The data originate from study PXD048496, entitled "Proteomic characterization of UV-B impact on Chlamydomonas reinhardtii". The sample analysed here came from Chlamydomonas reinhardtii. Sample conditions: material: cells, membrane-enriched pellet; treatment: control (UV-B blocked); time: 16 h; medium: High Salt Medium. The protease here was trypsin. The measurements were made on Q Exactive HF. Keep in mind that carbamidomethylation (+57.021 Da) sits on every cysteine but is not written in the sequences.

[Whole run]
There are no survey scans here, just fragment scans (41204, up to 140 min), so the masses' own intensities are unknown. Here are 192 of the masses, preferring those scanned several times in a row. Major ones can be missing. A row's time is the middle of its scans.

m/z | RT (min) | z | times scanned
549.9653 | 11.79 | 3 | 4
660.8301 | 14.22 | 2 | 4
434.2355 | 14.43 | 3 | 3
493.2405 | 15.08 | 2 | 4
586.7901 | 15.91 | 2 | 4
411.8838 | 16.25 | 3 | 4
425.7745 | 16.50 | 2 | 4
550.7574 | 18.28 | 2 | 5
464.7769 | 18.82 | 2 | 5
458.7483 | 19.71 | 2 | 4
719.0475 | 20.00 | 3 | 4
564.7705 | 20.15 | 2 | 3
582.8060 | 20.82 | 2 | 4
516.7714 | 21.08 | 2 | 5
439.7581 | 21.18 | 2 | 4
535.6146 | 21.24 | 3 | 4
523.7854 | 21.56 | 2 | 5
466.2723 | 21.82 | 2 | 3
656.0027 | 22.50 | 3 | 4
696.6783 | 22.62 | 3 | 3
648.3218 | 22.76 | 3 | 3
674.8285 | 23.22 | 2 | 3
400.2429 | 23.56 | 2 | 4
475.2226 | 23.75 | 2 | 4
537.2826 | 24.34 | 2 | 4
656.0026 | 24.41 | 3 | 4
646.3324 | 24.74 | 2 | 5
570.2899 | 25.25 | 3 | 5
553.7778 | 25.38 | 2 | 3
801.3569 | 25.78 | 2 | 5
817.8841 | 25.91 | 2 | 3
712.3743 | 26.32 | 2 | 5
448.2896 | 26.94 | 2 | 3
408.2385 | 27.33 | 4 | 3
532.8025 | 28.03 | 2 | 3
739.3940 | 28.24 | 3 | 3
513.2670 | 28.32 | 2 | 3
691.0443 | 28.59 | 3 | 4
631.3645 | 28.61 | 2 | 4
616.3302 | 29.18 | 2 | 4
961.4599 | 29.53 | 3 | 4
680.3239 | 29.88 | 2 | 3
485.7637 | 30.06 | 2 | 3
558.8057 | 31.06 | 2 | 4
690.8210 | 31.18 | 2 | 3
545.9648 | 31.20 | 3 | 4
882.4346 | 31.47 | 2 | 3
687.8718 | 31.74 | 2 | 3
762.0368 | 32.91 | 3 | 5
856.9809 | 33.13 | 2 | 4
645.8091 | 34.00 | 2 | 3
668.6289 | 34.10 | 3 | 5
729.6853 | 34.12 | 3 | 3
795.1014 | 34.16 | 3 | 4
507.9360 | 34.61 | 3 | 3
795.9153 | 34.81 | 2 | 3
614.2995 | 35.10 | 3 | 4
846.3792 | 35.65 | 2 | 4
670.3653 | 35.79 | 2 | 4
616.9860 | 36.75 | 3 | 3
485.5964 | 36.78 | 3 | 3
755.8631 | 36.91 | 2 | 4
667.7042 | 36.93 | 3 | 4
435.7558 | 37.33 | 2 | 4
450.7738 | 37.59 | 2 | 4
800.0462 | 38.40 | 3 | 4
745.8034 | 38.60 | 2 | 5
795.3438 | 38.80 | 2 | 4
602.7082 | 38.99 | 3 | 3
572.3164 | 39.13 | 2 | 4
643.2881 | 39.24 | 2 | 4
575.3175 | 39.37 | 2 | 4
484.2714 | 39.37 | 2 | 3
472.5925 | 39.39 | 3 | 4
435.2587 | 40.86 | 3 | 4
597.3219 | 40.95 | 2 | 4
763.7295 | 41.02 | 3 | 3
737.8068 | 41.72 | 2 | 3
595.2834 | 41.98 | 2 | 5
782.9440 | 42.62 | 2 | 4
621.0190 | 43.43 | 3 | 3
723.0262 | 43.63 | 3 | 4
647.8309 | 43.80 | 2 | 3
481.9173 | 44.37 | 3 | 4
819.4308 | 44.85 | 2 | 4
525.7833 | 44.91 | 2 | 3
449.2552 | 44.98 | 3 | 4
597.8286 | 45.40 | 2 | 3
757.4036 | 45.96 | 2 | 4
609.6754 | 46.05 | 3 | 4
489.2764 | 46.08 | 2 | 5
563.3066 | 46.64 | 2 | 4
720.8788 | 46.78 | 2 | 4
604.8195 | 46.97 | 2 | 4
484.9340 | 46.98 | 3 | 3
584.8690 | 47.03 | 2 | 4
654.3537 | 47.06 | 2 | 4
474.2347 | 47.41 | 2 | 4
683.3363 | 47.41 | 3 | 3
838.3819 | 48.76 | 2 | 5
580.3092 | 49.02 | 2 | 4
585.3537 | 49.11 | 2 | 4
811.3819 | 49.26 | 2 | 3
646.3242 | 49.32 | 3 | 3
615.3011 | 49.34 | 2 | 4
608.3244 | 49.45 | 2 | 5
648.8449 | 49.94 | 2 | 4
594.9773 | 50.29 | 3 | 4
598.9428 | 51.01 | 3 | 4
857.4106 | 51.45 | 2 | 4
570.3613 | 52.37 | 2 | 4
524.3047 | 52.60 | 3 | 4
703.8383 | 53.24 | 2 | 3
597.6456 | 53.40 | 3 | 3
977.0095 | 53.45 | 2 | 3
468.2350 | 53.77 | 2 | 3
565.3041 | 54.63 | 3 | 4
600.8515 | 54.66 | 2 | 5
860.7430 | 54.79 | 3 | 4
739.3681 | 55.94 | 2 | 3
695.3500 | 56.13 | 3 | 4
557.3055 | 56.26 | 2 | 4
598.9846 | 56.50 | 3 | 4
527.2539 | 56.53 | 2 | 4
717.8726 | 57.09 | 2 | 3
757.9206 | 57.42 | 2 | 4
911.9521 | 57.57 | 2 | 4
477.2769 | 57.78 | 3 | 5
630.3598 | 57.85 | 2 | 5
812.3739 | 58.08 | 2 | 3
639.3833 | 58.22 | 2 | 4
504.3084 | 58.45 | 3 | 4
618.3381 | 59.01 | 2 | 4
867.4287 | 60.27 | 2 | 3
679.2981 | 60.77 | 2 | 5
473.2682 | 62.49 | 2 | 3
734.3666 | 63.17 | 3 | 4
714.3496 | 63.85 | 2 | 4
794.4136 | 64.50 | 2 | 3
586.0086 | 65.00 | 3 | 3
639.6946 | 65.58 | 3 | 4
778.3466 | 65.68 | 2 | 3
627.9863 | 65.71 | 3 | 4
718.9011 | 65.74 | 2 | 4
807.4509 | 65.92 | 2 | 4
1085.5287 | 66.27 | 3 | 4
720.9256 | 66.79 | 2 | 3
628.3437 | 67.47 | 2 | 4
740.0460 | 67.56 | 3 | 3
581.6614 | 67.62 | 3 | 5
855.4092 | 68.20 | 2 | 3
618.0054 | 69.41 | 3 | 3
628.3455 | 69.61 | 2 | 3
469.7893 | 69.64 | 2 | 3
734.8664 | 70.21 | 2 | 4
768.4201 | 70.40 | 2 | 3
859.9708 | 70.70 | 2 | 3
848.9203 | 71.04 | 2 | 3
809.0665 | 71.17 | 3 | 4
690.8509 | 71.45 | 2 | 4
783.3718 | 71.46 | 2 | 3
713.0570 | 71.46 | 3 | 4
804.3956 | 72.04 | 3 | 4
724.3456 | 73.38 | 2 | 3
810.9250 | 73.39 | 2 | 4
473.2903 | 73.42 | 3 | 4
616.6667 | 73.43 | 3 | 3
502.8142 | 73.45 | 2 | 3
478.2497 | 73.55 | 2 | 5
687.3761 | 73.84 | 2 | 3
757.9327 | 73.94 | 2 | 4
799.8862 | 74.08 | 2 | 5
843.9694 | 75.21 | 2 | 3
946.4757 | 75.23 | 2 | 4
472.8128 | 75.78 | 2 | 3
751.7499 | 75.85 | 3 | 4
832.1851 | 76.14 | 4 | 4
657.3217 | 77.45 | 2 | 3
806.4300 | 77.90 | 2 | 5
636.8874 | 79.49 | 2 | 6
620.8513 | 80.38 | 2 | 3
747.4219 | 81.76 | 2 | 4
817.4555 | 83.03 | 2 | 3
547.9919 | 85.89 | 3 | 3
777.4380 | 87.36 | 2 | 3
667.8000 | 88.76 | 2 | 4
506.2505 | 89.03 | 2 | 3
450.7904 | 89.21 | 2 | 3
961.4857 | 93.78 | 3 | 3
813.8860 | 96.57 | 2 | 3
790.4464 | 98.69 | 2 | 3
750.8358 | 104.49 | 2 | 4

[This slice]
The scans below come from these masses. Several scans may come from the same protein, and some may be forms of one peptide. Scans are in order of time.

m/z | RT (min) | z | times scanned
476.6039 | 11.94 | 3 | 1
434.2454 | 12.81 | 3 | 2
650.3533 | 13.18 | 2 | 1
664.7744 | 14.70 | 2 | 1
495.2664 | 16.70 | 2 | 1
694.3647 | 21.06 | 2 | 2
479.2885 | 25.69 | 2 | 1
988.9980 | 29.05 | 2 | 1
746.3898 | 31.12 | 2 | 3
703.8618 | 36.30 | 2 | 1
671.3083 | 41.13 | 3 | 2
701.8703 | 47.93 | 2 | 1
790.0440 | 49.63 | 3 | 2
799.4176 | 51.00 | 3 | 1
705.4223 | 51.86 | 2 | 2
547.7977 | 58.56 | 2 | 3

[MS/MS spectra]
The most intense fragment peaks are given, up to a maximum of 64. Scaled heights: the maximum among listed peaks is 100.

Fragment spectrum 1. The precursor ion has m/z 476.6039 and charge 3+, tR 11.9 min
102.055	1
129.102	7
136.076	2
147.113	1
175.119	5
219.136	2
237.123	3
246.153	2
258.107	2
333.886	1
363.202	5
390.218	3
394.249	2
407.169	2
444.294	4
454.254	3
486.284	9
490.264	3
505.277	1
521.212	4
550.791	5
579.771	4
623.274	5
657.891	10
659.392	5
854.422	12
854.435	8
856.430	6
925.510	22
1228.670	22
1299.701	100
Fragment assignments: 175.119 y1, 444.294 y4, 486.284 y8++, 1228.670 y10, 1299.701 y11, 258.107 internal-QE, 102.055 immonium E
Top candidate: KAQEIREEGVLR - 0.90
Protein: ATP synthase subunit b, chloroplastic (atpF, Q8HTL5)

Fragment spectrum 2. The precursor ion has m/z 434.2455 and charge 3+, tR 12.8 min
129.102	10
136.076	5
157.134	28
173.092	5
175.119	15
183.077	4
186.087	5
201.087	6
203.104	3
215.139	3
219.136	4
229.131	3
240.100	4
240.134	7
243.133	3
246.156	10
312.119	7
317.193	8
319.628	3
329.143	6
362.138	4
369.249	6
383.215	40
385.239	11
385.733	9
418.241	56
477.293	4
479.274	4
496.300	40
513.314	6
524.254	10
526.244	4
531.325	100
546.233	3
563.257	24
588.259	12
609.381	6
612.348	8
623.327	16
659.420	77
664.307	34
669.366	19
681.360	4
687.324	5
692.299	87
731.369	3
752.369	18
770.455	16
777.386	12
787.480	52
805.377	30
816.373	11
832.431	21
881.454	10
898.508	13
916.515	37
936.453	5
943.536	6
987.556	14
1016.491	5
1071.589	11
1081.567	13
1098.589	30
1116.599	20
Fragment assignments: 175.119 y1, 246.156 y2, 317.193 y3, 418.241 y4, 531.325 y5, 659.420 y6, 787.480 y7, 916.515 y8, 987.556 y9, 1116.599 y10, 229.131 y2-NH3, 513.314 y5-H2O, 770.455 y7-NH3, 385.239 y7-H2O++, 385.733 y7-NH3++, 898.508 y8-H2O, 1098.589 y10-H2O, 157.134 a2, 173.092 internal-TA, 183.077 internal-EA-H2O, 201.087 internal-EA, 215.139 internal-LT, 243.133 internal-IE, 329.143 internal-AEQ
Top candidate: AIEAEQKLTAAR - 0.99
Protein: ATP synthase subunit b, chloroplastic (atpF, Q8HTL5)
Looks chimeric with: YRENELLHAR [z=3] - 383.215 y3, 496.300 y4, 563.257 b4, 609.381 y5, 692.299 b5

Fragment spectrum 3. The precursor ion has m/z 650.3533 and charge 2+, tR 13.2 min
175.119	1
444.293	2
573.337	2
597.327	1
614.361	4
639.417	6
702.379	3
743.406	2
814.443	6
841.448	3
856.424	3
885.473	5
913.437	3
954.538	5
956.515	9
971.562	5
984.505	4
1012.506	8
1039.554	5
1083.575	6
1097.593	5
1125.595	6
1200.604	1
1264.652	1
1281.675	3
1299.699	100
Fragment assignments: 175.119 y1, 444.293 y4, 573.337 y5, 702.379 y6, 971.562 y8, 856.424 b7, 913.437 b8, 1012.506 b9, 1125.595 b10, 841.448 y7-NH3, 954.538 y8-NH3, 1083.575 y9-NH3, 984.505 a9, 1097.593 a10, 1299.699 p
Top candidate: AQEIREEGVLR - 0.99
Protein: ATP synthase subunit b, chloroplastic (atpF, Q8HTL5)

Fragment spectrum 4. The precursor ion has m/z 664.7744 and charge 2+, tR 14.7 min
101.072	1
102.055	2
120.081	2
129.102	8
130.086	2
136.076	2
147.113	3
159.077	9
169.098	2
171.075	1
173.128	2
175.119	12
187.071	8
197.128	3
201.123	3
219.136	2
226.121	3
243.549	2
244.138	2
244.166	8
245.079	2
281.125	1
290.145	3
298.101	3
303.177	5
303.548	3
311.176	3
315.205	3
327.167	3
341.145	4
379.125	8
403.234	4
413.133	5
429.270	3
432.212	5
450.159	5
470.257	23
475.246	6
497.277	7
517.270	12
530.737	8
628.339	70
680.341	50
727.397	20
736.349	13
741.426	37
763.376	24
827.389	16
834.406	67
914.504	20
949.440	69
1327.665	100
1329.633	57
Fragment assignments: 175.119 y1, 290.145 y2, 403.234 y3, 517.270 y4, 680.341 y5, 187.071 b2, 763.376 y6-CH4SO, 834.406 y7-CH4SO, 949.440 y8-CH4SO, 298.101 b3-H2O, 413.133 b4-H2O, 159.077 a2, 102.055 immonium E, 136.076 immonium Y
Top candidate: DAEDAM(ox)YNLDR - 0.90
Protein: Uncharacterized protein (CHLRE_13g586916v5, A8HUN2)

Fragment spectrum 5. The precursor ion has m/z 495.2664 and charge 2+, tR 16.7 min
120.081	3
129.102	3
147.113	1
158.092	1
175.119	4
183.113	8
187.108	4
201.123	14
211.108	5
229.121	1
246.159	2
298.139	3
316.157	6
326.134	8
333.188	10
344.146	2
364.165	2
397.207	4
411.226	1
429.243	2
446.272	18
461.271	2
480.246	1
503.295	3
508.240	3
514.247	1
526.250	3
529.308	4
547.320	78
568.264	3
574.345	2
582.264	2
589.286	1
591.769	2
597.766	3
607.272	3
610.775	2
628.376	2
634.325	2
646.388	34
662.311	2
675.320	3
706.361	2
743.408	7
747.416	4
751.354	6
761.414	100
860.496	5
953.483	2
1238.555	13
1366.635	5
Fragment assignments: 175.119 y1, 246.159 y2, 333.188 y3, 446.272 y4, 547.320 y5, 646.388 y6, 761.414 y7, 229.121 b2, 344.146 b3, 158.092 y1-NH3, 429.243 y4-NH3, 529.308 y5-H2O, 628.376 y6-H2O, 743.408 y7-H2O, 211.108 b2-H2O, 326.134 b3-H2O, 526.250 b5-H2O, 201.123 a2
Top candidate: EVDVTLSAR - 0.99
Protein: Sigma 54 modulation/S30EA ribosomal protein C-terminal domain-containing protein (CHLRE_05g237450v5, A0A2K3DSW0)

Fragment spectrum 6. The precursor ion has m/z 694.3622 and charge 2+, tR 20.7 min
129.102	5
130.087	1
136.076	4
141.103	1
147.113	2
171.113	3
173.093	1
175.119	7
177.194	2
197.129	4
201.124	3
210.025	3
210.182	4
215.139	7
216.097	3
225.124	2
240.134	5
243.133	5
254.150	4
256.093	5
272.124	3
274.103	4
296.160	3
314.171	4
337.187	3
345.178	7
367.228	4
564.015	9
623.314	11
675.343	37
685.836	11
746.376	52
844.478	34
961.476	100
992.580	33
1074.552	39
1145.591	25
Fragment assignments: 175.119 y1, 675.343 y6, 746.376 y7, 961.476 y9, 1074.552 y10, 1145.591 y11, 243.133 b2, 314.171 b3, 225.124 b2-H2O, 296.160 b3-H2O, 215.139 a2, 201.124 internal-LS, 216.097 internal-SQ
Top candidate: EIALSQAGTINDR - 0.99
Protein: Intraflagellar transport protein 80 (CHLRE_03g204150v5, A5Z0S9)

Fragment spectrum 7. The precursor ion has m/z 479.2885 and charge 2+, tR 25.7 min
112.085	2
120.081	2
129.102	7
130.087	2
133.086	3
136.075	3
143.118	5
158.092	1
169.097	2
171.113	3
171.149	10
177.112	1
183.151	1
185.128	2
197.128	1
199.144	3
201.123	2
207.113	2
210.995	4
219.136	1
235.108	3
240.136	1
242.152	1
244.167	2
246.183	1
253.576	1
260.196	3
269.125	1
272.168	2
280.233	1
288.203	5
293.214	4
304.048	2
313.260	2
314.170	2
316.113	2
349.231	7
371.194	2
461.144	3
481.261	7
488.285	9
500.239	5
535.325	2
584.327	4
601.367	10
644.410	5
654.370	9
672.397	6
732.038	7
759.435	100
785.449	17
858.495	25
Fragment assignments: 288.203 y2, 488.285 y4, 601.367 y5, 672.397 y6, 759.435 y7, 199.144 b2, 158.092 y1-NH3, 171.149 a2, 185.128 internal-AI, 314.170 internal-IAE, 112.085 immonium R-NH3
Top candidate: VVSAIAELR - 0.99
Protein: Flagellar associated protein (CHLRE_12g487700v5, A0A2K3D2B3)

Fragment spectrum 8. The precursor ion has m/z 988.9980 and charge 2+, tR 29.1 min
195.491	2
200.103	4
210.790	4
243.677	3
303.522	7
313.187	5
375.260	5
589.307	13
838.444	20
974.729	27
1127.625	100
Fragment assignments: 589.307 y4, 1127.625 y9, 200.103 b2, 313.187 b3
Top candidate: AQLAM(ox)M(ox)TAPVVKDEWVR - 0.90
Protein: GPR1/FUN34/yaaH family protein (CHLRE_17g702950v5, A0A2K3CP19)

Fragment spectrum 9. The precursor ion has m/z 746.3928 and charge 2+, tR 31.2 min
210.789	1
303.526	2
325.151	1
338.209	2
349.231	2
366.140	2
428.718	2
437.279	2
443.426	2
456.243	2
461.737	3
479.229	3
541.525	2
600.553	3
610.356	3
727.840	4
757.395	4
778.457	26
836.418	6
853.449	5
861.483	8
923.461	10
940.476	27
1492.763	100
Fragment assignments: 853.449 y7, 940.476 y8, 338.209 b3, 437.279 b4, 836.418 y7-NH3, 923.461 y8-NH3, 461.737 y8-H2O++
Top candidate: (pyro)-QLLVDSPPACRPR - 0.90
Protein: CBM20 domain-containing protein (CHLRE_17g719900v5, A0A2K3CQ83)

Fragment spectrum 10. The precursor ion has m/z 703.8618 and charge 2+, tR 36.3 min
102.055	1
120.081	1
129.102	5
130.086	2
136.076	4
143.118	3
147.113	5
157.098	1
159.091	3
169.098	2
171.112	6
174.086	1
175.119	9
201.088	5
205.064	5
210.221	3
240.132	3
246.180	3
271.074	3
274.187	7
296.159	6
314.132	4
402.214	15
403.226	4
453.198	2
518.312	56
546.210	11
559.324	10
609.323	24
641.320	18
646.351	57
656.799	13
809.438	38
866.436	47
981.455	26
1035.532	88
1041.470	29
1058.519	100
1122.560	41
Fragment assignments: 147.113 y1, 246.180 y2, 609.323 y5, 809.438 y7, 1035.532 y9, 1122.560 y10, 171.112 b2, 129.102 y1-H2O, 130.086 y1-NH3, 981.455 b10-NH3, 143.118 a2, 314.132 internal-SPE, 102.055 immonium E, 136.076 immonium Y
Top candidate: VANSPESLAEYVK - 0.99
Protein: AAA+ ATPase domain-containing protein (CHLRE_13g568400v5, A0A2K3CZG9)

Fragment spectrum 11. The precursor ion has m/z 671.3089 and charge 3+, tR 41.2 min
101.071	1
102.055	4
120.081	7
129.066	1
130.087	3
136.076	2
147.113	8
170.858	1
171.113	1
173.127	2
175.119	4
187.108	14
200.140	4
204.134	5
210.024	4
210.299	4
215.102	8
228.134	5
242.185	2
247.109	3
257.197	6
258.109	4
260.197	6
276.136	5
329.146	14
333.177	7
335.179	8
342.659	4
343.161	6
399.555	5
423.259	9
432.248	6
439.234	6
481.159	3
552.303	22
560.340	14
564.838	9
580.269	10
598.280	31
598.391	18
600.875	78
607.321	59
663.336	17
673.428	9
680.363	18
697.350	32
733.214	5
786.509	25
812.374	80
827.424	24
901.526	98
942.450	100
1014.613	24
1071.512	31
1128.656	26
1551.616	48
Fragment assignments: 147.113 y1, 260.197 y2, 423.259 y3, 552.303 y4, 680.363 y5, 827.424 y6, 942.450 y7, 1071.512 y8, 129.066 b2, 598.280 b6, 697.350 b7, 812.374 b8, 130.087 y1-NH3, 242.185 y2-H2O, 663.336 y5-NH3, 580.269 b6-H2O, 101.071 a2, 187.108 internal-DV-CO, 215.102 internal-DV, 258.109 internal-QE, 276.136 internal-FQ, 102.055 immonium E, 120.081 immonium F, 136.076 immonium Y
Top candidate: AGPKEDVDEEDFQEYLK - 0.99
Protein: Sigma 54 modulation/S30EA ribosomal protein C-terminal domain-containing protein (CHLRE_05g237450v5, A0A2K3DSW0)

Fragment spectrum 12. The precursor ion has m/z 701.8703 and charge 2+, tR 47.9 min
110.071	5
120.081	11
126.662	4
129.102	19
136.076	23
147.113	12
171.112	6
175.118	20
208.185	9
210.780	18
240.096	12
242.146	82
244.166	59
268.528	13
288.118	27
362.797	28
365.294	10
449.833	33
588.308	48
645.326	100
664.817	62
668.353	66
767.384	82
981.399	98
Fragment assignments: 147.113 y1, 244.166 y2, 588.308 y6, 242.146 b3, 645.326 b6, 129.102 y1-H2O, 120.081 immonium F
Top candidate: AGLQQFLGAASDPK - 0.90
Protein: Thioredoxin domain-containing protein (CHLRE_14g624201v5, A0A2K3CY77)

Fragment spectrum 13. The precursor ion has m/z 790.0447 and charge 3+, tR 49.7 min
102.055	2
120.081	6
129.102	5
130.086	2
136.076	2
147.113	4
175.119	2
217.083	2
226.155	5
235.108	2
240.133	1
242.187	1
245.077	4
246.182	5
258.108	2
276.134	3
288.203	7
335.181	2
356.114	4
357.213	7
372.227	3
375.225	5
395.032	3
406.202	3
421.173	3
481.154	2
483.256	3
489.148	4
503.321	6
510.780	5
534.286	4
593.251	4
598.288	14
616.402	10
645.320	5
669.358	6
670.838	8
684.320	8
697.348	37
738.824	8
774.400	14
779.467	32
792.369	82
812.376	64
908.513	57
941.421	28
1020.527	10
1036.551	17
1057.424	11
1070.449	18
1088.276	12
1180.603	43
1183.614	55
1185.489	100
Relative to scan 11, this peptide measures about 356.21 Da heavier. Recurring here: scan 11's b6, b7, b8 and y1. Shifted by that mass: scan 11's y2 to 616.402 (y5 here), y3 to 779.467 (y6 here), y4 to 908.513 (y7 here), y5 to 1036.551 (y8 here), y6 to 1183.614 (y9 here).
Fragment assignments: 147.113 y1, 246.182 y2, 375.225 y3, 503.321 y4, 616.402 y5, 779.467 y6, 908.513 y7, 1036.551 y8, 1183.614 y9, 483.256 b5, 598.288 b6, 697.348 b7, 812.376 b8, 941.421 b9, 1070.449 b10, 1185.489 b11, 593.251 b11++, 129.102 y1-H2O, 130.086 y1-NH3, 357.213 y3-H2O, 669.358 a7, 217.083 internal-ED-CO, 226.155 internal-PK, 242.187 internal-LK, 245.077 internal-ED, 258.108 internal-QE, 276.134 internal-FQ, 421.173 internal-QEY, 489.148 internal-DEED, 684.320 internal-PKEDVD, 102.055 immonium E, 120.081 immonium F, 136.076 immonium Y
Top candidate: AGPKEDVDEEDFQEYLKEVK - 0.99
Protein: Sigma 54 modulation/S30EA ribosomal protein C-terminal domain-containing protein (CHLRE_05g237450v5, A0A2K3DSW0)

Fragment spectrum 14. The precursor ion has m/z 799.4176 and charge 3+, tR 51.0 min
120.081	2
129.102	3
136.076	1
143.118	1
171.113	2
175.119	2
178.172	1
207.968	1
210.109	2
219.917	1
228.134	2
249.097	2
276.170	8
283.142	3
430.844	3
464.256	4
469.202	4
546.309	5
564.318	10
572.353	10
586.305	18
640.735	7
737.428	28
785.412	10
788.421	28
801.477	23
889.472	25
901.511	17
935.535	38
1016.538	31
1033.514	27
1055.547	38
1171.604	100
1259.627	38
Fragment assignments: 175.119 y1, 889.472 y9, 1171.604 y12, 586.305 y12++, 1055.547 b10, 1033.514 b21++, 143.118 internal-VA-CO, 171.113 internal-VA, 283.142 internal-PGQ, 469.202 internal-PGQGE
Top candidate: DGNDKVLLAEVAPGQGETLASGVR - 0.60
Protein: CBM20 domain-containing protein (CHLRE_17g719900v5, A0A2K3CQ83), if the peptide is right

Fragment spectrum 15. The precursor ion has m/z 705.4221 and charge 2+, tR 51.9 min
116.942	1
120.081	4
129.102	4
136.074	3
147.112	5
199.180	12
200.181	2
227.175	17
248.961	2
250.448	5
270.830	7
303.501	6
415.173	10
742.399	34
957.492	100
Fragment assignments: 147.112 y1, 742.399 y8, 957.492 y11, 227.175 b2, 129.102 y1-H2O, 199.180 a2, 200.181 a2 isotope
Top candidate: LLLIGSAPAAVDAAK - 0.90
Protein: Ubiquitin-like domain-containing protein (CHLRE_12g544900v5, A0A2K3D6L8)

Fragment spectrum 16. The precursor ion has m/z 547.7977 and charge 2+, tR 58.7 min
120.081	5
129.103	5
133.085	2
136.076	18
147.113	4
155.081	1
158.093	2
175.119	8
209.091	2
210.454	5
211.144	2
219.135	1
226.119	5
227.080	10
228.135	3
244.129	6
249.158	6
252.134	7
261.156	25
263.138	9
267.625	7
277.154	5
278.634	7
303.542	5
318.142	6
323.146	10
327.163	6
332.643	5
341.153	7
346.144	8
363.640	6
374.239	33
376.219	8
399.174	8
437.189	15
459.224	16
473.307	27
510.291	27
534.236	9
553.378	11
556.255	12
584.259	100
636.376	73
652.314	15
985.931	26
Fragment assignments: 147.113 y1, 261.156 y2, 374.239 y3, 473.307 y4, 636.376 y5, 346.144 b3, 459.224 b4, 129.103 y1-H2O, 244.129 y2-NH3, 155.081 a2, 318.142 a3, 136.076 immonium Y
Top candidate: (pyro)-QAYLYVINK - 0.99
Protein: ATP synthase subunit b, chloroplastic (atpF, Q8HTL5)

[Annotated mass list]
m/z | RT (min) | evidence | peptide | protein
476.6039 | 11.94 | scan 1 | KAQEIREEGVLR | atpF
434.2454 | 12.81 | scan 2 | AIEAEQKLTAAR | atpF
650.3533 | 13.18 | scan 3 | AQEIREEGVLR | atpF
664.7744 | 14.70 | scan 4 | DAEDAM(ox)YNLDR | Uncharacterized protein (A8HUN2)
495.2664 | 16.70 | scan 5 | EVDVTLSAR | Sigma 54 modulation/S30EA ribosomal protein C-terminal domain-containing protein (A0A2K3DSW0)
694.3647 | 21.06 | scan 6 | EIALSQAGTINDR | Intraflagellar transport protein 80 (A5Z0S9)
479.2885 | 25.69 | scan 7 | VVSAIAELR | Flagellar associated protein (A0A2K3D2B3)
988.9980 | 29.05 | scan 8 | AQLAM(ox)M(ox)TAPVVKDEWVR | GPR1/FUN34/yaaH family protein (A0A2K3CP19)
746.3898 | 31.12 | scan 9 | (pyro)-QLLVDSPPACRPR | CBM20 domain-containing protein (A0A2K3CQ83)
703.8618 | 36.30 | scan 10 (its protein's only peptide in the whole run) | VANSPESLAEYVK | AAA+ ATPase domain-containing protein (A0A2K3CZG9) (rests on one peptide)
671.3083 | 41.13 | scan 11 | AGPKEDVDEEDFQEYLK | Sigma 54 modulation/S30EA ribosomal protein C-terminal domain-containing protein (A0A2K3DSW0)
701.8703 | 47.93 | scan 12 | AGLQQFLGAASDPK | Thioredoxin domain-containing protein (A0A2K3CY77)
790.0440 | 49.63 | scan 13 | AGPKEDVDEEDFQEYLKEVK | Sigma 54 modulation/S30EA ribosomal protein C-terminal domain-containing protein (A0A2K3DSW0)
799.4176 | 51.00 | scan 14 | DGNDKVLLAEVAPGQGETLASGVR (uncertain) | CBM20 domain-containing protein (A0A2K3CQ83), if the peptide is right
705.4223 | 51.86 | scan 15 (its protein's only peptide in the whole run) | LLLIGSAPAAVDAAK | Ubiquitin-like domain-containing protein (A0A2K3D6L8) (rests on one peptide)
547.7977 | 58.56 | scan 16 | (pyro)-QAYLYVINK | atpF

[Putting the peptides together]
- Scans 1, 2, 3 and 16: 4 peptides of ATP synthase subunit b, chloroplastic (atpF, Q8HTL5). These scans cover residues 67-78, 87-98 and 135-143 of its 175 residues.
- Scans 5, 11 and 13: 3 peptides of Sigma 54 modulation/S30EA ribosomal protein C-terminal domain-containing protein (CHLRE_05g237450v5, A0A2K3DSW0). These scans cover residues 106-114 and 181-200 of its 285 residues.